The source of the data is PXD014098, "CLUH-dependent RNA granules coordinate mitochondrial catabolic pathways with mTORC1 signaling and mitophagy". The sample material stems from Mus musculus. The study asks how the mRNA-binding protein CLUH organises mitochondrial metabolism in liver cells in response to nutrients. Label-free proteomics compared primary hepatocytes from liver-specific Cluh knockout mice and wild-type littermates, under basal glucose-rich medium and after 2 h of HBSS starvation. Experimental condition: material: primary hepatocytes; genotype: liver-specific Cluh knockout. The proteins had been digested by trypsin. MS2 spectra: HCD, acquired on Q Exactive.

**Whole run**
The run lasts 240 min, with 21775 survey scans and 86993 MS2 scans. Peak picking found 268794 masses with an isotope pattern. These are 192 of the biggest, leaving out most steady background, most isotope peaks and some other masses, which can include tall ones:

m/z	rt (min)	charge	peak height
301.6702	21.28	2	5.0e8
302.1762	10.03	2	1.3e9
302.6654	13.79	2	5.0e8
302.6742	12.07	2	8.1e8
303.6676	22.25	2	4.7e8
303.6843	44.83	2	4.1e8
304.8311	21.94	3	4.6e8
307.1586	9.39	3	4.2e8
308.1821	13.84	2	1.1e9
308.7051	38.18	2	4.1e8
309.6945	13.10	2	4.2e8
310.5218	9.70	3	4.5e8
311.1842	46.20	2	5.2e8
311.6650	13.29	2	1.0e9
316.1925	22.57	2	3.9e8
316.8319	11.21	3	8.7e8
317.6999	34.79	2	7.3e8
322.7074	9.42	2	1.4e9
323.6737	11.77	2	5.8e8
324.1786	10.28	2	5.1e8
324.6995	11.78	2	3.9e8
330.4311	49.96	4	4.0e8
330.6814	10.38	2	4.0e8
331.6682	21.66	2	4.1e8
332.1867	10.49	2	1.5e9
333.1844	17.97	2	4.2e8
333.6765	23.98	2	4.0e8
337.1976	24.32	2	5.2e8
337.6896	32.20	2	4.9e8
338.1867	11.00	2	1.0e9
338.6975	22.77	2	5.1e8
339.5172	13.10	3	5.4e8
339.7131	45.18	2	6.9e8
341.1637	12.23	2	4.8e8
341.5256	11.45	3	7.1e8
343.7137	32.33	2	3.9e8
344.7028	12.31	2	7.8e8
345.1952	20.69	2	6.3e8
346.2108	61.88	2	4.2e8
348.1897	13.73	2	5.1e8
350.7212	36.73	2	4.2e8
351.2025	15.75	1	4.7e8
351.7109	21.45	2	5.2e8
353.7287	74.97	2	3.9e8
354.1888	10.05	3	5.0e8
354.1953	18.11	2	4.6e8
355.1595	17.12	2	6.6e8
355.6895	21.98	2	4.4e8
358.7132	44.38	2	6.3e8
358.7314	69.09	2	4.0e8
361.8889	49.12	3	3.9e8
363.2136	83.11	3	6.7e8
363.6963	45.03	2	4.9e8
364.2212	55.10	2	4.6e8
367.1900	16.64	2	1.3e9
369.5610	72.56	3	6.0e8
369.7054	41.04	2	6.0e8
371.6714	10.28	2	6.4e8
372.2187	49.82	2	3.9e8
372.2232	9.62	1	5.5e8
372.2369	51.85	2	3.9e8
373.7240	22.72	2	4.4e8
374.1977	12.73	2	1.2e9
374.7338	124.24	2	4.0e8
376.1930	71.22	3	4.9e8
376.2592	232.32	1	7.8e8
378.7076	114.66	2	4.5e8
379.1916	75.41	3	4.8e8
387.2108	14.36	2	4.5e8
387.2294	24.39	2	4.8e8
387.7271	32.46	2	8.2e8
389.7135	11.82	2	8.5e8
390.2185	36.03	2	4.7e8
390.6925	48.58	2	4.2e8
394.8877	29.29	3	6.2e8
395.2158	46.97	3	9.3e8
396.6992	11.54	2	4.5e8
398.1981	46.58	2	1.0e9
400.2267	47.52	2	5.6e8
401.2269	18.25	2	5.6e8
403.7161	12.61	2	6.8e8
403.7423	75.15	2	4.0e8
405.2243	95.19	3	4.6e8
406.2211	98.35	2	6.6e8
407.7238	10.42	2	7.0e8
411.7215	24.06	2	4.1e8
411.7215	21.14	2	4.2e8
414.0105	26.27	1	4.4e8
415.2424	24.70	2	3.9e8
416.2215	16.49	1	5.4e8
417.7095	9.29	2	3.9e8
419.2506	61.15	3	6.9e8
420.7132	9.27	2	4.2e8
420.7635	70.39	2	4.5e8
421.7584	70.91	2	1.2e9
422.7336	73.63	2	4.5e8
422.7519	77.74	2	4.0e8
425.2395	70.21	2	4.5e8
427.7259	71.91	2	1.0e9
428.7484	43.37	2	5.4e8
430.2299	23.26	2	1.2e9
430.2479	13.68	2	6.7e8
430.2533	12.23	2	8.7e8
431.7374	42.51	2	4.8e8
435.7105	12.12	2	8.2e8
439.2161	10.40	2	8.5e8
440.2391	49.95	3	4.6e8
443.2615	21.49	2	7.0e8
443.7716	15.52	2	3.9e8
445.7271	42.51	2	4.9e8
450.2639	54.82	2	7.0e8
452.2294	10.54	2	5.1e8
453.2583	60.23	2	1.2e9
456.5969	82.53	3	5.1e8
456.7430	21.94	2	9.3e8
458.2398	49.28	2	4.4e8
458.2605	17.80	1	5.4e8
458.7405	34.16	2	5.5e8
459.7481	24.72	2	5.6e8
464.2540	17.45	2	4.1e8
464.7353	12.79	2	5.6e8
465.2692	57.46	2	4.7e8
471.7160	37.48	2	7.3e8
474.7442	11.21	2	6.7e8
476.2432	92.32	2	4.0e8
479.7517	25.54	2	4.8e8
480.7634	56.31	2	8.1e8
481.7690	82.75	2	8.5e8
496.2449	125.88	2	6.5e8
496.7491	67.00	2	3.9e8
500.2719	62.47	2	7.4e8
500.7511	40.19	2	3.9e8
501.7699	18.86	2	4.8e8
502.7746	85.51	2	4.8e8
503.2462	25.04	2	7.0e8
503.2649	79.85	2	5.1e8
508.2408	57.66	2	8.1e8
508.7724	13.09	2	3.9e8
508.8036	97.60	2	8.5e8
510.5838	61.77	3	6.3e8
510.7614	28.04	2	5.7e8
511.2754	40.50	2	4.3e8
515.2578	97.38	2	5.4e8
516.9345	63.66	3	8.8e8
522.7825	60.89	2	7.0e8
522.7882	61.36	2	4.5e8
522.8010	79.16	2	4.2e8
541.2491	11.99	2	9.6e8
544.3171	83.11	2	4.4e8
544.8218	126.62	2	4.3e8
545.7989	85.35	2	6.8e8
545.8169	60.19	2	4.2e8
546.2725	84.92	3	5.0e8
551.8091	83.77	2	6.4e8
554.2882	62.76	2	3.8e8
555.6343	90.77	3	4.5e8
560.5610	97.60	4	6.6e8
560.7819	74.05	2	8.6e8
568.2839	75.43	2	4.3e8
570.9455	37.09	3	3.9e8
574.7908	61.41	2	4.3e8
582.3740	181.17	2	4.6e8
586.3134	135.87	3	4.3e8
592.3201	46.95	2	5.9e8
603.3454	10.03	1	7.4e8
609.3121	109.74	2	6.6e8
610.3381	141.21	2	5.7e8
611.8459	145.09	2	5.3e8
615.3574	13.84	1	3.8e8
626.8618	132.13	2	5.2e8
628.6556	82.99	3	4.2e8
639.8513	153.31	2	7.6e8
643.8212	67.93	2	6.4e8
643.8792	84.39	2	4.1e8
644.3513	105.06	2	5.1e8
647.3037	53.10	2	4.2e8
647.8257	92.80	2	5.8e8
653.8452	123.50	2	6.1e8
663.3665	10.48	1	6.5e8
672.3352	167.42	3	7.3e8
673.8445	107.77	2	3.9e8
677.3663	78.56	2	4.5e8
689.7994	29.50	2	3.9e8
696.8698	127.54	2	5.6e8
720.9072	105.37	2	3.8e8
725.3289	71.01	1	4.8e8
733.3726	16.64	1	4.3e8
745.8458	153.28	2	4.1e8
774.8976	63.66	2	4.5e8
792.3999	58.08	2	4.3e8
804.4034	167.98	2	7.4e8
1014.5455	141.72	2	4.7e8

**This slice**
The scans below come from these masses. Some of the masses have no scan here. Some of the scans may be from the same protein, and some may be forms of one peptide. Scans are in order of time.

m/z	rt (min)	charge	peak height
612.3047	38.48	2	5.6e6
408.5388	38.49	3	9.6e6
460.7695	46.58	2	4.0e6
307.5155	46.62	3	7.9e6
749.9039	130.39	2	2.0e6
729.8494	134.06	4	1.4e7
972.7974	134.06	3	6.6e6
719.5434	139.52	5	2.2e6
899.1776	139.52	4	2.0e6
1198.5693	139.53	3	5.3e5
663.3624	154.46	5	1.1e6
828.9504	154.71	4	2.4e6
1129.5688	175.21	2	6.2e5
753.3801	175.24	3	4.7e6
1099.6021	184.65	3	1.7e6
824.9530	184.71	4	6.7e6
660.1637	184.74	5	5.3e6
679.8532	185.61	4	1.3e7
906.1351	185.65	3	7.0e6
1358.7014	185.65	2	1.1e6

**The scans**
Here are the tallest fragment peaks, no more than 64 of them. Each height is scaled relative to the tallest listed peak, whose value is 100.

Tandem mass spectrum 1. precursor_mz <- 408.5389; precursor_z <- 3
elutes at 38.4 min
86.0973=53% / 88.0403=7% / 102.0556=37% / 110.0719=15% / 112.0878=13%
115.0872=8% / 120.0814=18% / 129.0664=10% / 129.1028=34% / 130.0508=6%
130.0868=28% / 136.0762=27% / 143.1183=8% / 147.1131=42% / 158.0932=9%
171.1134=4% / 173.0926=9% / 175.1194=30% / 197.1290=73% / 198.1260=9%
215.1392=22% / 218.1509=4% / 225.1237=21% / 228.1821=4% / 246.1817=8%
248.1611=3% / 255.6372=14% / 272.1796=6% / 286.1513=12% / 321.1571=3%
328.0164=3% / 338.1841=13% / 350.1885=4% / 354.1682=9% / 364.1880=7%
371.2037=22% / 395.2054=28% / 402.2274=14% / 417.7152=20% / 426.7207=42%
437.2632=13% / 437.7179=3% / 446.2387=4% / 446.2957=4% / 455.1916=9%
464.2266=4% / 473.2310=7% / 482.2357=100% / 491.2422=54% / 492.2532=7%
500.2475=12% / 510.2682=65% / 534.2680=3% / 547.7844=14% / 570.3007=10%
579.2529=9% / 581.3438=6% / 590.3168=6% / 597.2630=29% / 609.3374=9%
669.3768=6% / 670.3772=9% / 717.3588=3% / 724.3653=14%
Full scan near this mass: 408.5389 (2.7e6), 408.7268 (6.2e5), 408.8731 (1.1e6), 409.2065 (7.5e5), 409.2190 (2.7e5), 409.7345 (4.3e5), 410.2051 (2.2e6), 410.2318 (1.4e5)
Identified fragments:
ion	m/z
y4+	482.2357
b4-H2O+	510.2682
y8++	491.2422
L/I immonium	86.0973
y7++	426.7207
a1+	102.0556
y1+	175.1194
y5+	597.2630
y3+	395.2054
Y immonium	136.0762
internal RVD	371.2037
a2+	215.1392
b2-H2O+	225.1237
y7-H2O++	417.7152
b6-H2O+	724.3653
y9++	547.7844
b4-H2O++	255.6372
R-NH3 immonium	112.0878
y2+	338.1841
internal ERVD	500.2475
internal ER	286.1513
y5-H2O+	579.2529
b3-H2O+	354.1682
b5-H2O+	609.3374
y1-NH3+	158.0932
D immonium	88.0403
y4-H2O+	464.2266
y2-NH3+	321.1571
Best match: ELERVDSGYR, probability 99%

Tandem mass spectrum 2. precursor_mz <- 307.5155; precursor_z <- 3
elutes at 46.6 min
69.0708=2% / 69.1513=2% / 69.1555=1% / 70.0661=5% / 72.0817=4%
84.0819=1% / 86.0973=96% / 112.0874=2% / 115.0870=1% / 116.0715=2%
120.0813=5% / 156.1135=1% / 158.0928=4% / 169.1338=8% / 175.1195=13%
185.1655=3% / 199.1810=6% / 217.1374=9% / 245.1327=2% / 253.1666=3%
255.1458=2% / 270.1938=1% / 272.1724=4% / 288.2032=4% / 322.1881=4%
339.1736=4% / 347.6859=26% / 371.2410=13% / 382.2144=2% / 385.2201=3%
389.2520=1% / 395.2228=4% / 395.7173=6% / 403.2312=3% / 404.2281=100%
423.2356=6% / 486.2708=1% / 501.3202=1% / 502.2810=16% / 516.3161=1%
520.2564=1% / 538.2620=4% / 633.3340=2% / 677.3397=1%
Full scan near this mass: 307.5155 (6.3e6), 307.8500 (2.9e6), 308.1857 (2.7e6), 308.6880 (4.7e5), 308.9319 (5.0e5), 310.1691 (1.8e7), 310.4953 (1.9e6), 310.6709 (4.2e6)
Identified fragments:
ion	m/z
y6++	404.2281
L/I immonium	86.0973
y5++	347.6859
y1+	175.1195
a2+	199.1810
y6-NH3++	395.7173
y3+	423.2356
F immonium	120.0813
y4+	538.2620
y6-H2O++	395.2228
y5-NH3++	339.1736
y1-NH3+	158.0928
y2+	322.1881
internal IRD	385.2201
R-NH3 immonium	112.0874
internal IR	270.1938
internal IRDT	486.2708
y4-H2O+	520.2564
y5-NH3+	677.3397
Best match: LIRDTFR, probability 99%

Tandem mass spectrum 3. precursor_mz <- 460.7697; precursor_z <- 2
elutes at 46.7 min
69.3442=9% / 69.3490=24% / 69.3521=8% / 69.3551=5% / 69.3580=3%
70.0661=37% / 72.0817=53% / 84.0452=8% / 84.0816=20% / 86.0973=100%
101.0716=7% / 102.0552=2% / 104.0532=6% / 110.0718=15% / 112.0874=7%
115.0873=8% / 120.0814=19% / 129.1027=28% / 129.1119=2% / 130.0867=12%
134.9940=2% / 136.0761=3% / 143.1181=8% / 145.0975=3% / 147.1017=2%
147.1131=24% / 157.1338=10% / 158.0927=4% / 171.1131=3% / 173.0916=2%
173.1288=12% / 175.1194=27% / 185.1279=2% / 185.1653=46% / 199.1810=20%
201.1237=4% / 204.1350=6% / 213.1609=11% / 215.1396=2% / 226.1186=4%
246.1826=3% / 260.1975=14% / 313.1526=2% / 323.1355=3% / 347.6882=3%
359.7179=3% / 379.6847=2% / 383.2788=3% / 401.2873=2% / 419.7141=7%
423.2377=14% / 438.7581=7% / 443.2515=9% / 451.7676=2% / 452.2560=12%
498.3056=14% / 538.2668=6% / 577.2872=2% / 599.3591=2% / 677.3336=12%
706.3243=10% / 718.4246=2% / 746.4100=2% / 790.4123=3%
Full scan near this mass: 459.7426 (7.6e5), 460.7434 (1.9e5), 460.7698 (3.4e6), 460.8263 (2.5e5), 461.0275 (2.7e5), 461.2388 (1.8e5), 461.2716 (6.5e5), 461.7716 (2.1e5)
Same neutral mass as scan 2, at another charge and at about the same time. The peaks in common include that scan's y1+, y3+, y4+ and y5++.
Identified fragments:
ion	m/z
L/I immonium	86.0973
y1+	175.1194
a2+	199.1810
F immonium	120.0814
y3+	423.2377
b4+	498.3056
prec-NH3++	452.2560
y5-NH3+	677.3336
R-NH3 immonium	112.0874
y4+	538.2668
y1-NH3+	158.0927
y6-NH3+	790.4123
y5++	347.6882
b3+	383.2788
prec-H2O++	451.7676
b5+	599.3591
Best match: LIRDTFR, probability 99%

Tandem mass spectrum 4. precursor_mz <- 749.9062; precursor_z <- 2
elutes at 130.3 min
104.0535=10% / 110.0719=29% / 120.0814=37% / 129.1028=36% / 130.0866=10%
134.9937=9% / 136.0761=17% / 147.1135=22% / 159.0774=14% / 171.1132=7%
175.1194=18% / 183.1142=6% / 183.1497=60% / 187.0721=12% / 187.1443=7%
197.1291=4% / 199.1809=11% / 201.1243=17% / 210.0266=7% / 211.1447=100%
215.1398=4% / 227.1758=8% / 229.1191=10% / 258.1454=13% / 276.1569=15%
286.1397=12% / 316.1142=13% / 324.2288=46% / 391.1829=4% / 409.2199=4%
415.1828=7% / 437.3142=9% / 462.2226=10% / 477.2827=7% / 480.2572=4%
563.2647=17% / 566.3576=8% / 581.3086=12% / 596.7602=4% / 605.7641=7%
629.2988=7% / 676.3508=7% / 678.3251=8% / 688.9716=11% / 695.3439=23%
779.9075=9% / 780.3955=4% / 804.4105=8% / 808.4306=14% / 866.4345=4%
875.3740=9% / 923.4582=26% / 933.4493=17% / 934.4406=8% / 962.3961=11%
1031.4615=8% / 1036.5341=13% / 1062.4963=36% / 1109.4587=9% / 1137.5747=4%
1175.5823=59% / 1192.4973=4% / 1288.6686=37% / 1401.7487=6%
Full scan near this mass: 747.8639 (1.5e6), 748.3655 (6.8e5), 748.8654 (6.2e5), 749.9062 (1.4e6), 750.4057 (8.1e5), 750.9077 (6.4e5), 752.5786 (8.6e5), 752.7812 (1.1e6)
Identified fragments:
ion	m/z
b2+	211.1447
a2+	183.1497
y10+	1175.5823
b3+	324.2288
y11+	1288.6686
y1-H2O+	129.1028
y9+	1062.4963
y1+	147.1135
y8+	933.4493
y5+	563.2647
y2+	276.1569
internal AD-CO	159.0774
internal ADE	316.1142
y2-H2O+	258.1454
internal AD	187.0721
internal LI-CO	199.1809
y4+	462.2226
y1-NH3+	130.0866
b4+	437.3142
y7+	804.4105
b5+	566.3576
internal LI	227.1758
internal LT-CO	187.1443
y6+	676.3508
y12+	1401.7487
y3+	391.1829
internal LT-H2O	197.1291
internal LT	215.1398
Best match: PLILEEQLTADEK, probability 99%

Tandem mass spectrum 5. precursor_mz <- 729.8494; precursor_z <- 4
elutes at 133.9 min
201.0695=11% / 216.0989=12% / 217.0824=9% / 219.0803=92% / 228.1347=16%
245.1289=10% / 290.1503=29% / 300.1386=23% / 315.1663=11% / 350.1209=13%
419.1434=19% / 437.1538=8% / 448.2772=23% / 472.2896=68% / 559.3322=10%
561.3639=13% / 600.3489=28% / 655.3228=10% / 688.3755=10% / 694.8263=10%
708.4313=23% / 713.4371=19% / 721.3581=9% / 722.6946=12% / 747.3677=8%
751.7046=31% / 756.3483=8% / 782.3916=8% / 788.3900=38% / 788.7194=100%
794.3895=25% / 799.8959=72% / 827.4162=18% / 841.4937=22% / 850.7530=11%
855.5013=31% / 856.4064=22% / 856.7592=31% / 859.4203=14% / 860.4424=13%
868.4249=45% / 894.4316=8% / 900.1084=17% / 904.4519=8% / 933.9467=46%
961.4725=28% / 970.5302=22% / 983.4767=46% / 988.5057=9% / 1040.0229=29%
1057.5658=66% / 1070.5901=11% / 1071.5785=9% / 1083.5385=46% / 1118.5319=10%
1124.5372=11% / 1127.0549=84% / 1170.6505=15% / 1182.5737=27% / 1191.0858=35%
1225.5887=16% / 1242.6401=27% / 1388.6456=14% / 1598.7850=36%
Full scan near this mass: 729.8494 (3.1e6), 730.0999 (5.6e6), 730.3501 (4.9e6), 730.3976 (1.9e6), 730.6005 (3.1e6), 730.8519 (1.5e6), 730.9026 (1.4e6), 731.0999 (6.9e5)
Identified fragments:
ion	m/z
b2+	219.0803
y19++	1127.0549
y13++	799.8959
y16++	983.4767
y15++	933.9467
y18++	1083.5385
y14++	868.4249
y13+	1598.7850
y20++	1191.0858
y19+++	751.7046
y17++	1040.0229
y8+	961.4725
y20-NH3++	1182.5737
y20+++	794.3895
b4-H2O+	419.1434
y21+++	827.4162
y23+++	900.1084
internal VQ	228.1347
y10+	1225.5887
y14-H2O++	859.4203
y11+	1388.6456
b3+	350.1209
internal QS	216.0989
y18+++	722.6946
y9+	1124.5372
internal SVQ	315.1663
b2-H2O+	201.0695
y11++	694.8263
y4+	559.3322
y19-NH3++	1118.5319
y5+	688.3755
internal SE	217.0824
y7+	904.4519
b4+	437.1538
Best match: SMMSVQSSLVMHPIYTYGSEEQRQK, probability 99%

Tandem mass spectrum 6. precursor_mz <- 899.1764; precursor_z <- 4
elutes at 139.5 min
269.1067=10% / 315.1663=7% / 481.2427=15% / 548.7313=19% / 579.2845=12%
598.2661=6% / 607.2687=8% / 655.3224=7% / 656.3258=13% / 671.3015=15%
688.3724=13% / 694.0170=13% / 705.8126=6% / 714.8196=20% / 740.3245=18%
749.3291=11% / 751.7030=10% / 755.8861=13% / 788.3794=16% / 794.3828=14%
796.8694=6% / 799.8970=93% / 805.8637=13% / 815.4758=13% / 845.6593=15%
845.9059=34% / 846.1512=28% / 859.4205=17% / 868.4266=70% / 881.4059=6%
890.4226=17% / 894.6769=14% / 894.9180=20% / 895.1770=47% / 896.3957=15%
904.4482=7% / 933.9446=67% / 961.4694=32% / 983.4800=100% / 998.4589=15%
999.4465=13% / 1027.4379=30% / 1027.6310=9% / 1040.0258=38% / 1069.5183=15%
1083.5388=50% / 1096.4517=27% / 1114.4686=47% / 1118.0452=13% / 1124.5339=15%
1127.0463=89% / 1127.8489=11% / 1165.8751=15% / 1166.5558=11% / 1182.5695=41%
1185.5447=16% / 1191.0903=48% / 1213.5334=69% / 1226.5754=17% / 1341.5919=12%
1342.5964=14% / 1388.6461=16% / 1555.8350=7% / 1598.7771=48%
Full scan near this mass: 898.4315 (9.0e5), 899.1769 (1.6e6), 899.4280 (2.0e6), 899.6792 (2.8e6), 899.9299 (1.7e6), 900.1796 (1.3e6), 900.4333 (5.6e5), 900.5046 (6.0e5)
Compared with scan 5, this peptide measures about 677.31 Da heavier. Recurring here: that scan's y15++, y16++, y17++, y18++, y19++, y19+++, y20++ and y20+++. Shifted by that mass: that scan's b2+ to 896.3957 (b8+ here), b3+ to 1027.4379 (b9+ here), b4+ to 1114.4686 (b10+ here).
Identified fragments:
ion	m/z
y16++	983.4800
y13++	799.8970
y19++	1127.0463
y14++	868.4266
b11+	1213.5334
y15++	933.9446
y18++	1083.5388
y20++	1191.0903
y13+	1598.7771
prec-NH3++++ iso1	895.1770
b10+	1114.4686
y20-NH3++	1182.5695
y17++	1040.0258
y8+	961.4694
b9+	1027.4379
b10-H2O+	1096.4517
prec-NH3++++	894.9180
b13++	714.8196
b10-H2O++	548.7313
b22-H2O++	1226.5754
y14-H2O++	859.4205
a11+	1185.5447
y11+	1388.6461
b18++	998.4589
b12++	671.3015
b8+	896.3957
y8++	481.2427
y9+	1124.5339
y20+++	794.3828
b12+ iso1	1342.5964
prec-H2O++++	894.6769
a9+	999.4465
b15-H2O++	805.8637
y5+	688.3724
y19-H2O++	1118.0452
b12+	1341.5919
y14+++	579.2845
b14-H2O++	749.3291
internal MH	269.1067
y19+++	751.7030
b11++	607.2687
y7+	904.4482
internal SVQ	315.1663
b13-H2O++	705.8126
b11-H2O++	598.2661
Best match: VDSGYRSMMSVQSSLVMHPIYTYGSEEQRQK, probability 99%

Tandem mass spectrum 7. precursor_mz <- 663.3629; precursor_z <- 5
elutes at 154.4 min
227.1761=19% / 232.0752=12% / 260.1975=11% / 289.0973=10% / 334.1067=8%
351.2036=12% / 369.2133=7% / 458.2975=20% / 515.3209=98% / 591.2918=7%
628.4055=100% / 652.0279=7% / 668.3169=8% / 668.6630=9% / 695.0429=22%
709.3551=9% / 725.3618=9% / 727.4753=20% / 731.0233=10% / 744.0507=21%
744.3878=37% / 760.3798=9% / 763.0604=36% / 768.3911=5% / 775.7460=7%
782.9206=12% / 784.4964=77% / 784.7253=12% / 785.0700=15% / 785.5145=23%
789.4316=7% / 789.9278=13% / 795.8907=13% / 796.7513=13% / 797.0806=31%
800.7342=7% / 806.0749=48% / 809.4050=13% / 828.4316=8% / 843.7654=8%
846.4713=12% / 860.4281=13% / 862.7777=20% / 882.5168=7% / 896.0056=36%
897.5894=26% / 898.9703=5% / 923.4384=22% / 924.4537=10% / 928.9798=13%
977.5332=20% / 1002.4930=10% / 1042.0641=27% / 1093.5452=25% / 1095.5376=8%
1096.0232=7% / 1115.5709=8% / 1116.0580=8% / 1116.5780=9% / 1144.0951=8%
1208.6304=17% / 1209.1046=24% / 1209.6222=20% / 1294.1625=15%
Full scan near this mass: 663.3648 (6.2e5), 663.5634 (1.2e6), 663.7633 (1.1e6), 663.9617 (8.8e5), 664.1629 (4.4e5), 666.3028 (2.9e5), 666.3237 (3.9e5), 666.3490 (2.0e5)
Identified fragments:
ion	m/z
y6+	628.4055
y5+	515.3209
y8+	784.4964
b20+++	806.0749
b18+++ iso1	744.3878
b19+++	763.0604
b15++	896.0056
y21+++	797.0806
b17++	1042.0641
y9+	897.5894
b17+++	695.0429
b18+++	744.0507
b22+++	862.7777
b16++	977.5332
y4+	458.2975
y7+	727.4753
b2+	227.1761
b13++	789.9278
b14++	846.4713
y2+	260.1975
b19++	1144.0951
b18++	1115.5709
internal EM(ox)G	334.1067
b21+++	843.7654
internal LGPT	369.2133
b16+++	652.0279
Best match: ILLANRNEVFHRDIVYEM(ox)GELGVLGPTIK, probability 99%

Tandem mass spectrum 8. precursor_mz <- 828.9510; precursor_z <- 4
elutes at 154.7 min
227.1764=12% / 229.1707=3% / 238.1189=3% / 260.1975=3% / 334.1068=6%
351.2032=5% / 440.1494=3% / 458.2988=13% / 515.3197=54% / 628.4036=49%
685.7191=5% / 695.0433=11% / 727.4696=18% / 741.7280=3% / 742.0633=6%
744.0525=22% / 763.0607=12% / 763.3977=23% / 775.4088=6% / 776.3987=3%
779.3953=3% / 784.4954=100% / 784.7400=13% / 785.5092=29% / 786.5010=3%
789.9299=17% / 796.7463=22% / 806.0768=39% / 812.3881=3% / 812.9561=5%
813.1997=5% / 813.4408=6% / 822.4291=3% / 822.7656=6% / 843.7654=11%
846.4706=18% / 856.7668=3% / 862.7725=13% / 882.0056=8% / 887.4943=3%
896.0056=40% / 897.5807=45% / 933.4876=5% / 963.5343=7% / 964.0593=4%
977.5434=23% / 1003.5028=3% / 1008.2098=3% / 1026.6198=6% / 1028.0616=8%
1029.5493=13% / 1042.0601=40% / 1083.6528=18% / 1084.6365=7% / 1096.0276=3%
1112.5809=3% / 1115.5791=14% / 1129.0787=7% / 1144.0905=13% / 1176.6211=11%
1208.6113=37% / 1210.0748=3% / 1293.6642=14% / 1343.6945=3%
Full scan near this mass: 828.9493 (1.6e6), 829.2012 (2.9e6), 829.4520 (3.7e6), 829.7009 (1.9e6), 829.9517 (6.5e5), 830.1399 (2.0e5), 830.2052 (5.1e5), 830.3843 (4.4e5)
Same neutral mass as scan 7, at another charge and at about the same time. Recurring here: that scan's b22+++, y2+, y4+, y5+, y6+, y7+, y8+ and y9+.
Identified fragments:
ion	m/z
y8+	784.4954
y5+	515.3197
y6+	628.4036
y9+	897.5807
b15++	896.0056
b17++	1042.0601
b20+++	806.0768
b20++	1208.6113
b19+++ iso1	763.3977
b16++	977.5434
b18+++	744.0525
y11+	1083.6528
b14++	846.4706
y7+	727.4696
b13++	789.9299
b22++	1293.6642
b18++	1115.5791
b19++	1144.0905
y27+++	1029.5493
y4+	458.2988
b22+++	862.7725
b19+++	763.0607
b2+	227.1764
b17+++	695.0433
b21+++	843.7654
y10+	1026.6198
internal EM(ox)G	334.1068
b24+++	933.4876
prec-CH4SO++++ iso1	813.1997
prec-CH4SO++++	812.9561
internal YEM(ox)	440.1494
b15-NH3++	887.4943
y2+	260.1975
Best match: ILLANRNEVFHRDIVYEM(ox)GELGVLGPTIK, probability 99%

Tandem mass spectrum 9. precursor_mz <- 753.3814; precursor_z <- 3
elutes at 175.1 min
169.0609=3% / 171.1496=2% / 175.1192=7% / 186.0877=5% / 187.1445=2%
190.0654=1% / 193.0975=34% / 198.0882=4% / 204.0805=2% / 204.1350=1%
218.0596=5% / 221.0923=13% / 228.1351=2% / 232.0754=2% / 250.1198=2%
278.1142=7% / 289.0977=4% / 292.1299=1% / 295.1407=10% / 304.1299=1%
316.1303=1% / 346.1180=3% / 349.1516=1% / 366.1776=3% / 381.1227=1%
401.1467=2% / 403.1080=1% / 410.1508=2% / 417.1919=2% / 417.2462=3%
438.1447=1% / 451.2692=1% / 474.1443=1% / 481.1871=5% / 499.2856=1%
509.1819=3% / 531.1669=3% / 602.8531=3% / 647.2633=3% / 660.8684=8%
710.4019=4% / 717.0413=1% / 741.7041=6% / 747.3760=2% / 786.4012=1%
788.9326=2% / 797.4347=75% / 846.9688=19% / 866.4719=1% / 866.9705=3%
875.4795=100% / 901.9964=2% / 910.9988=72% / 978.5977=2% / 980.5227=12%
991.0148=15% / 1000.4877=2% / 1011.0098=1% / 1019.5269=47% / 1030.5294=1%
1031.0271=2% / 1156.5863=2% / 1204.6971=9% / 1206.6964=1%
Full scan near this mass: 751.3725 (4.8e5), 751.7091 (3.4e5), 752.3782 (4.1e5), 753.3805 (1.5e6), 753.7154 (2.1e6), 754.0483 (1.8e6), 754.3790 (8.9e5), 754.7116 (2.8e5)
Identified fragments:
ion	m/z
y16++	875.4795
y14++	797.4347
y17++	910.9988
y19++	1019.5269
a2+	193.0975
y15++	846.9688
y18++	991.0148
b2+	221.0923
y11++	660.8684
y1+	175.1192
b3+	278.1142
internal GC(cam)	218.0596
a5+	481.1871
internal GC(cam)A	289.0977
y12++	710.4019
b7-H2O+	647.2633
b5+	509.1819
y16-NH3++	866.9705
internal GC(cam)AG	346.1180
y3+	417.2462
internal C(cam)A-CO	204.0805
internal C(cam)A	232.0754
y17-H2O++	901.9964
a3+	250.1198
internal AGV	228.1351
prec-H2O+++	747.3760
a4+	410.1508
y16-H2O++	866.4719
internal GC(cam)-CO	190.0654
b4+	438.1447
internal AYG	292.1299
internal YGC(cam)	381.1227
y19-NH3++	1011.0098
Best match: GYGC(cam)AGVSSVAYGLLTRELER, probability 99%

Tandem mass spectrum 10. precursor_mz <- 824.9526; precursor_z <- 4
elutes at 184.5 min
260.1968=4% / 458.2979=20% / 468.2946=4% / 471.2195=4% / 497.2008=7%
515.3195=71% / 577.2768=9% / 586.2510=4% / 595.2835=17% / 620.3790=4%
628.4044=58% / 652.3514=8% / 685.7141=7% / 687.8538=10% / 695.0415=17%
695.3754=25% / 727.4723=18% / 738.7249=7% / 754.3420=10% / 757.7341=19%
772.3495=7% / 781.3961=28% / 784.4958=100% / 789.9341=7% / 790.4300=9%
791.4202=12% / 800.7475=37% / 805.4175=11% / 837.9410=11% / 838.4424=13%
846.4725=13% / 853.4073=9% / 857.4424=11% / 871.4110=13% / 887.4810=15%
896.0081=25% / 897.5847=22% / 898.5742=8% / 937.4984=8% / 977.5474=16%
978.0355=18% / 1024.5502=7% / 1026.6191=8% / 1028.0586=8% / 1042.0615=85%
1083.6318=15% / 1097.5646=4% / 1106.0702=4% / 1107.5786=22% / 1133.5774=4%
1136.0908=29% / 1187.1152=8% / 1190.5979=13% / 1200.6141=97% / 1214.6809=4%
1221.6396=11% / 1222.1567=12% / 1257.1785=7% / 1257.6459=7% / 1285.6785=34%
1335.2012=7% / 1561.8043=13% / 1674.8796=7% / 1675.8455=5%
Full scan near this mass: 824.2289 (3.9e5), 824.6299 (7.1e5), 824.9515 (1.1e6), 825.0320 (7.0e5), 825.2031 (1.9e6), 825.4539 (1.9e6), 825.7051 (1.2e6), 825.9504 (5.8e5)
Compared with scan 8, the neutral mass is about 15.99 Da lighter. The peaks in common include scan 8's y4+, y5+, y6+, y7+, y8+, y9+, y10+ and y11+. Shifted by that mass, divided by the ion's charge: scan 8's b18++ to 1107.5786, b18+++ to 738.7249, b19++ to 1136.0908, b19+++ to 757.7341, b20++ to 1200.6141.
Identified fragments:
ion	m/z
y8+	784.4958
b20++	1200.6141
b17++	1042.0615
y5+	515.3195
y6+	628.4044
b20+++	800.7475
b22++	1285.6785
b19++	1136.0908
b17+++ iso1	695.3754
b15++	896.0081
y9+	897.5847
b18++	1107.5786
y4+	458.2979
b19+++	757.7341
y7+	727.4723
b17+++	695.0415
b16++	977.5474
b15-NH3++	887.4810
y11+	1083.6318
b14++	846.4725
b13-NH3+	1561.8043
b21+++	838.4424
b22+++	857.4424
b13++ iso1	790.4300
y10+	1026.6191
b13++	789.9341
b23++	1335.2012
b18+++	738.7249
y2+	260.1968
y12+	1214.6809
Best match: ILLANRNEVFHRDIVYEMGELGVLGPTIK, probability 99%

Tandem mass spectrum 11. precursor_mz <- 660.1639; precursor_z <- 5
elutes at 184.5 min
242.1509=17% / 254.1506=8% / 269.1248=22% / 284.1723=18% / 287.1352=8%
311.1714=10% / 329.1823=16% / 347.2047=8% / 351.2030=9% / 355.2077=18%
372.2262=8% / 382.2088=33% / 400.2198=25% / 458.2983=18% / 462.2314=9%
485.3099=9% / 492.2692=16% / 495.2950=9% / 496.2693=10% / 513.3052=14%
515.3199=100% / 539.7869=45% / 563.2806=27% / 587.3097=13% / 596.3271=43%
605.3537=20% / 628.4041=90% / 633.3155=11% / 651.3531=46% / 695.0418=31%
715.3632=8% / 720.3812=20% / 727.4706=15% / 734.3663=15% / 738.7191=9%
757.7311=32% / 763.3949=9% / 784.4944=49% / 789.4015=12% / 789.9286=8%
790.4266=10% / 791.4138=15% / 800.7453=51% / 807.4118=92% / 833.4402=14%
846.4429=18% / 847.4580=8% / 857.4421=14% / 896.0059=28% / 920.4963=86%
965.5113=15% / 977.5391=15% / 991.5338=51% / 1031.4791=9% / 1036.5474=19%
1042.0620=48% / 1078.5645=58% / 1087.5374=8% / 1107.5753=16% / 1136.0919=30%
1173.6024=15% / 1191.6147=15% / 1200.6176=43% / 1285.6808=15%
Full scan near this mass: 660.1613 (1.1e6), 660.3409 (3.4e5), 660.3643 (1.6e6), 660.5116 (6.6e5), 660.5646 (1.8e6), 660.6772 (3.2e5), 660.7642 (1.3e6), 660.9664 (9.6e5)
Same neutral mass as scan 10, in a different charge state and at about the same time. Recurring here: that scan's b20++, b20+++, b22+++, y4+, y5+, y6+, y7+ and y8+.
Identified fragments:
ion	m/z
y5+	515.3199
y6+	628.4041
b20+++	800.7453
y8+	784.4944
b17++	1042.0620
b20++	1200.6176
b19+++	757.7311
b17+++	695.0418
b19++	1136.0919
b15++	896.0059
y4+	458.2983
b18++	1107.5753
b16++	977.5391
b20-H2O++	1191.6147
y7+	727.4706
b22+++	857.4421
b13++ iso1	790.4266
b18+++	738.7191
b13++	789.9286
Best match: ILLANRNEVFHRDIVYEMGELGVLGPTIK, probability 90%

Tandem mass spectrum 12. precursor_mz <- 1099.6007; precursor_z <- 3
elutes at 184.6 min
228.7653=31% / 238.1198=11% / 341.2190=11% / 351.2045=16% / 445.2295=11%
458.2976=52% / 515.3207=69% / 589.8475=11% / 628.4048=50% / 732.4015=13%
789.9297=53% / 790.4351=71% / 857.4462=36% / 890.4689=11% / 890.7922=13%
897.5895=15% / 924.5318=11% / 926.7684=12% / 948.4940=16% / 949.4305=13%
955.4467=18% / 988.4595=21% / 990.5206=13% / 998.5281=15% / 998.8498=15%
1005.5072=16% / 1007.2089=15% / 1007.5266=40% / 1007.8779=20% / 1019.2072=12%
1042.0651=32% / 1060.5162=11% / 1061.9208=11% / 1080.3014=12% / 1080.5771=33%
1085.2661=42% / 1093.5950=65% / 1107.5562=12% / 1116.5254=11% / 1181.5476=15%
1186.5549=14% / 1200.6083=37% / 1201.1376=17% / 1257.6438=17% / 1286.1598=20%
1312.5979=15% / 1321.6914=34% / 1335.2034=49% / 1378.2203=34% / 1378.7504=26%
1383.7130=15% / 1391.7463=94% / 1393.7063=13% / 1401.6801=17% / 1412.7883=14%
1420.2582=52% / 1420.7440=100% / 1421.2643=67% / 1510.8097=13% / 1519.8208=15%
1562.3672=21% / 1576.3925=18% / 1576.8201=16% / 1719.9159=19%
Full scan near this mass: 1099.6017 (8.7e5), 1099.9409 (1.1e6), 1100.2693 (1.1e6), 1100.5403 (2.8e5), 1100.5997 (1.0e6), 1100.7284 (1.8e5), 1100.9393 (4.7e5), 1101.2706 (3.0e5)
The same neutral mass as scan 10, in a different charge state and at about the same time. Shared peaks include scan 10's b13++, b17++, b20++, b23++, y4+, y5+, y6+ and y9+.
Identified fragments:
ion	m/z
b24++	1391.7463
b13++ iso1	790.4351
y5+	515.3207
prec-H2O+++	1093.5950
b13++	789.9297
y4+	458.2976
b25++	1420.2582
y6+	628.4048
b23++	1335.2034
b20++	1200.6083
y24-NH3++	1378.2203
b17++	1042.0651
y9+	897.5895
b27-NH3++	1510.8097
b8+	924.5318
b6++	341.2190
Best match: ILLANRNEVFHRDIVYEMGELGVLGPTIK, probability 90%

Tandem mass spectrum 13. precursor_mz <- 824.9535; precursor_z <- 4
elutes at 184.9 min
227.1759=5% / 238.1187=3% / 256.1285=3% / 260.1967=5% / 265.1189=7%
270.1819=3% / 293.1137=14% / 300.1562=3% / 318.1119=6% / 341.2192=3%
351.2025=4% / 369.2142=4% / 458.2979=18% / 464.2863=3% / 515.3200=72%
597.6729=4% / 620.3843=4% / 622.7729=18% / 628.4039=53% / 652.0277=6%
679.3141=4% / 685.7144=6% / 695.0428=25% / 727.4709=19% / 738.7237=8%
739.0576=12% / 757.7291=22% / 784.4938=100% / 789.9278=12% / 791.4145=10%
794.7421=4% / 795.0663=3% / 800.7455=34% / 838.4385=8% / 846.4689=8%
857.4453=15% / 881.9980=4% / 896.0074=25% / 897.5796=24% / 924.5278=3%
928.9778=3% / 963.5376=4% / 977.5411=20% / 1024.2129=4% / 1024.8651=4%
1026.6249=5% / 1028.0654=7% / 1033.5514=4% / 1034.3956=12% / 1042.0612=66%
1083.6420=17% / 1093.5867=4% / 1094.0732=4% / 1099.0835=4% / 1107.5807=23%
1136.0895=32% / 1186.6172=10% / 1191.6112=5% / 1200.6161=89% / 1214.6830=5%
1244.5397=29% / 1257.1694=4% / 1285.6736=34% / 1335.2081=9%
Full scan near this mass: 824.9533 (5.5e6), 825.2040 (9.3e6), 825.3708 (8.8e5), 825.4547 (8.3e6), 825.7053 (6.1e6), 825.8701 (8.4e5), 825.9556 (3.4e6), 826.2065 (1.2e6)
The same neutral mass as scan 11, at another charge and at about the same time. Recurring here: scan 11's b20++, b20+++, b22+++, y4+, y5+, y6+, y7+ and y8+.
Identified fragments:
ion	m/z
y8+	784.4938
b20++	1200.6161
y5+	515.3200
b17++	1042.0612
y6+	628.4039
b20+++	800.7455
b22++	1285.6736
b19++	1136.0895
b17+++	695.0428
b15++	896.0074
y9+	897.5796
b18++	1107.5807
b19+++	757.7291
b16++	977.5411
y7+	727.4709
y4+	458.2979
y11+	1083.6420
b22+++	857.4453
internal YE	293.1137
b13++	789.9278
b18+++ iso1	739.0576
b23++	1335.2081
b21+++	838.4385
b18+++	738.7237
b14++	846.4689
internal YE-CO	265.1189
b16+++	652.0277
internal EMG	318.1119
y10+	1026.6249
b20-H2O++	1191.6112
y12+	1214.6830
y2+	260.1967
b2+	227.1759
y27+++	1024.2129
b15+++	597.6729
b17-NH3++	1033.5514
internal LGPT	369.2142
b8+	924.5278
internal GPT	256.1285
internal GPT-H2O	238.1187
internal GEL	300.1562
internal LGV	270.1819
Best match: ILLANRNEVFHRDIVYEMGELGVLGPTIK, probability 99%

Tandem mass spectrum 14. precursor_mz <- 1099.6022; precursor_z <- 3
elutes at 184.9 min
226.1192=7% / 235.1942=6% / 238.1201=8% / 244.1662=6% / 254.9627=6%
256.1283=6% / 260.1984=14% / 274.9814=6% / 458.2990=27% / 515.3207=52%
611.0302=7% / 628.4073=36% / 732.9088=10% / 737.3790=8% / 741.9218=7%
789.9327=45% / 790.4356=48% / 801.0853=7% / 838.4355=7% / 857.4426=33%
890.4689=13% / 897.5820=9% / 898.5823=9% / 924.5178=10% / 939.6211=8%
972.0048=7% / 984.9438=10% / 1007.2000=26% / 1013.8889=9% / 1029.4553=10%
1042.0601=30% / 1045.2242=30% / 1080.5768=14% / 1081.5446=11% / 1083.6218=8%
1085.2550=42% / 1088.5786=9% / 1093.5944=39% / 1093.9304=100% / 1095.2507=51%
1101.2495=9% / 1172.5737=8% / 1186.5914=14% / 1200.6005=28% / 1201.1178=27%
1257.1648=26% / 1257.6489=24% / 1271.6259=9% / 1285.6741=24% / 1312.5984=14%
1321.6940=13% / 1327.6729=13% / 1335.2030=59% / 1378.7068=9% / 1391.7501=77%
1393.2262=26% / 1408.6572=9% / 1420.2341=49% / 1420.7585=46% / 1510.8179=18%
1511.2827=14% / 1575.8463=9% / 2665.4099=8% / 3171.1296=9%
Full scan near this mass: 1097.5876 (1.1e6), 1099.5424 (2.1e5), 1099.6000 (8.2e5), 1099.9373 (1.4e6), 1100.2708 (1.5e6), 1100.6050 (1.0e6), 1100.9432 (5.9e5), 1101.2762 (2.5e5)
The same neutral mass as scan 13, in a different charge state and at about the same time. Recurring here: scan 13's b20++, b22++, b23++, y2+, y4+, y5+, y6+ and y9+.
Identified fragments:
ion	m/z
prec-NH3+++	1093.9304
b24++	1391.7501
b23++	1335.2030
y5+	515.3207
b25++	1420.2341
b13++ iso1	790.4356
b13++	789.9327
prec-H2O+++	1093.5944
y6+	628.4073
b17++	1042.0601
b20++	1200.6005
y4+	458.2990
b21++	1257.1648
b22++	1285.6741
y2+	260.1984
b8+	924.5178
y9+ iso1	898.5823
b28++	1575.8463
y9+	897.5820
internal GPT-H2O	238.1201
internal GPT	256.1283
Best match: ILLANRNEVFHRDIVYEMGELGVLGPTIK, probability 90%

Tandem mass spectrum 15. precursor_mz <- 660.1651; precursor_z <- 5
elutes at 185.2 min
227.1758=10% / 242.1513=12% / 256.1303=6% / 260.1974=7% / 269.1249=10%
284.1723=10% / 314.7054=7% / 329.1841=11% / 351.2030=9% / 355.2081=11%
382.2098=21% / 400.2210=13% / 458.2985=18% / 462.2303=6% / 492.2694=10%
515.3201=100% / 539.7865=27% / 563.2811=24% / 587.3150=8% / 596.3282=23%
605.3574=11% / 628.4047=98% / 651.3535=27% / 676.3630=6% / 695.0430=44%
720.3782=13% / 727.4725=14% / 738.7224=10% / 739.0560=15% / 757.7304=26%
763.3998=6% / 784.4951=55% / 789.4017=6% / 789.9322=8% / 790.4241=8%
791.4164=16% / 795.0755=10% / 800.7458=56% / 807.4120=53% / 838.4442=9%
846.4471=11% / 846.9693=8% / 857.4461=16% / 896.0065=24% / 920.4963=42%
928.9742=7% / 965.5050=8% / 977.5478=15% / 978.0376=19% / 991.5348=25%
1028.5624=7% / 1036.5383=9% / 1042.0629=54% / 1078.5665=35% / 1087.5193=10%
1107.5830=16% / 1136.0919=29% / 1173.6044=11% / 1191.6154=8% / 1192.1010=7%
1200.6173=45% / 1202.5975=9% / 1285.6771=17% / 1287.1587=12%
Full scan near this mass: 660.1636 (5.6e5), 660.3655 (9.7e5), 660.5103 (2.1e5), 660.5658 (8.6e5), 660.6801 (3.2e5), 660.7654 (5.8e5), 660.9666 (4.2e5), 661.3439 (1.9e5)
Same neutral mass as scan 13, at another charge and at about the same time. Shared peaks include that scan's b22++, b22+++, y2+, y4+, y5+, y6+, y7+ and y8+.
Identified fragments:
ion	m/z
y5+	515.3201
y6+	628.4047
b20+++	800.7458
y8+	784.4951
b17++	1042.0629
b20++	1200.6173
b17+++	695.0430
b19++	1136.0919
b19+++	757.7304
b15++	896.0065
y4+	458.2985
b22++	1285.6771
b18++	1107.5830
b22+++	857.4461
b18+++ iso1	739.0560
b16++	977.5478
y7+	727.4725
b18+++	738.7224
b2+	227.1758
b21+++	838.4442
b20-H2O++	1191.6154
b13++	789.9322
y2+	260.1974
y6++	314.7054
b20-NH3++	1192.1010
internal GPT	256.1303
Best match: ILLANRNEVFHRDIVYEMGELGVLGPTIK, probability 99%

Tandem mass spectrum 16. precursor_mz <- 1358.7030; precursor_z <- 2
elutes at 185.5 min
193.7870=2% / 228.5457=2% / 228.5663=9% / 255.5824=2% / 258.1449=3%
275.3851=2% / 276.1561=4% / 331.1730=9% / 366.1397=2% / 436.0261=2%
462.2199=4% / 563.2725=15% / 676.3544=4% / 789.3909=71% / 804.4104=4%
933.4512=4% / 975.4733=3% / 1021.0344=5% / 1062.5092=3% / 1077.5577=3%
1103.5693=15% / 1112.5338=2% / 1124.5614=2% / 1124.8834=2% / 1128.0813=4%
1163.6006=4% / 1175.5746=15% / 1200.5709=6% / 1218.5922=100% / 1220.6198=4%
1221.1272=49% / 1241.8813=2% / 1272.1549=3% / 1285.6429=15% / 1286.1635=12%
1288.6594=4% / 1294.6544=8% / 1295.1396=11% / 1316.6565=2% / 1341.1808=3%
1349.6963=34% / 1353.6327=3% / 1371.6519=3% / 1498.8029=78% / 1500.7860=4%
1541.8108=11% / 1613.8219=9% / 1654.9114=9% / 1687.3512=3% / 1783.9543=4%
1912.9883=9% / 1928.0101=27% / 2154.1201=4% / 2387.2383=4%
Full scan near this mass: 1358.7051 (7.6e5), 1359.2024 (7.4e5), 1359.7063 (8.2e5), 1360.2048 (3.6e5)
Compared with scan 4, this peptide measures about 1217.59 Da heavier. The peaks in common include scan 4's y4+, y5+, y6+, y7+, y8+, y9+, y10+ and y11+. Moved by the same mass: that scan's b3+ to 1541.8108 (b13+ here), b4+ to 1654.9114 (b14+ here), b5+ to 1783.9543 (b15+ here).
Identified fragments:
ion	m/z
b10+	1218.5922
y13+	1498.8029
b7+	789.3909
b21++	1221.1272
prec-H2O++	1349.6963
y16+	1928.0101
b22++	1285.6429
b9+	1103.5693
y10+	1175.5746
y5+	563.2725
b13+	1541.8108
b14+	1654.9114
y14+	1613.8219
b3+	331.1730
b16+	1912.9883
b10-H2O+	1200.5709
b17++	1021.0344
y7+	804.4104
b18+	2154.1201
b15+	1783.9543
y4+	462.2199
y8+	933.4512
y11+	1288.6594
y2+	276.1561
b20++	1163.6006
b19++	1128.0813
y6+	676.3544
b18++	1077.5577
b8+	975.4733
y9+	1062.5092
y2-H2O+	258.1449
Best match: SSRPVFDWKDPLILEEQLTADEK, probability 99%

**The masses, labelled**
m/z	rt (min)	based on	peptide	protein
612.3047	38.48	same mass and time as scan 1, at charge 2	ELERVDSGYR	Gcdh
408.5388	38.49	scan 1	ELERVDSGYR	Gcdh
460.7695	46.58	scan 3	LIRDTFR	Gcdh
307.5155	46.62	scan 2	LIRDTFR	Gcdh
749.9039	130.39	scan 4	PLILEEQLTADEK	Gcdh
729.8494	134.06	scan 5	SMMSVQSSLVMHPIYTYGSEEQRQK	Gcdh
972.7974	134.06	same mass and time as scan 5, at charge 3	SMMSVQSSLVMHPIYTYGSEEQRQK	Gcdh
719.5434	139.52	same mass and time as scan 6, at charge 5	VDSGYRSMMSVQSSLVMHPIYTYGSEEQRQK	Gcdh
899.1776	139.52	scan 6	VDSGYRSMMSVQSSLVMHPIYTYGSEEQRQK	Gcdh
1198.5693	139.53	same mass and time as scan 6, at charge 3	VDSGYRSMMSVQSSLVMHPIYTYGSEEQRQK	Gcdh
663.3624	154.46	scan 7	ILLANRNEVFHRDIVYEM(ox)GELGVLGPTIK	Gcdh
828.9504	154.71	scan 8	ILLANRNEVFHRDIVYEM(ox)GELGVLGPTIK	Gcdh
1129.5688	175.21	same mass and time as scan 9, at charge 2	GYGC(cam)AGVSSVAYGLLTRELER	Gcdh
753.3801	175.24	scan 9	GYGC(cam)AGVSSVAYGLLTRELER	Gcdh
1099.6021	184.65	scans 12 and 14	ILLANRNEVFHRDIVYEMGELGVLGPTIK	Gcdh
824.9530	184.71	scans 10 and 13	ILLANRNEVFHRDIVYEMGELGVLGPTIK	Gcdh
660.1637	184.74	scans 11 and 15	ILLANRNEVFHRDIVYEMGELGVLGPTIK	Gcdh
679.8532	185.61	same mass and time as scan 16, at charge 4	SSRPVFDWKDPLILEEQLTADEK	Gcdh
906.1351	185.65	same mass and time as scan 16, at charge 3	SSRPVFDWKDPLILEEQLTADEK	Gcdh
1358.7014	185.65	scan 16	SSRPVFDWKDPLILEEQLTADEK	Gcdh

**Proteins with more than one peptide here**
- Scans 1, 2, 3, 4, 5, 6, 7, 8, 9, 10, 11, 12, 13, 14, 15 and 16: 8 peptides of Glutaryl-CoA dehydrogenase, mitochondrial (Gcdh, Q60759). These scans cover residues 43-72 and 83-163 of its 438 residues.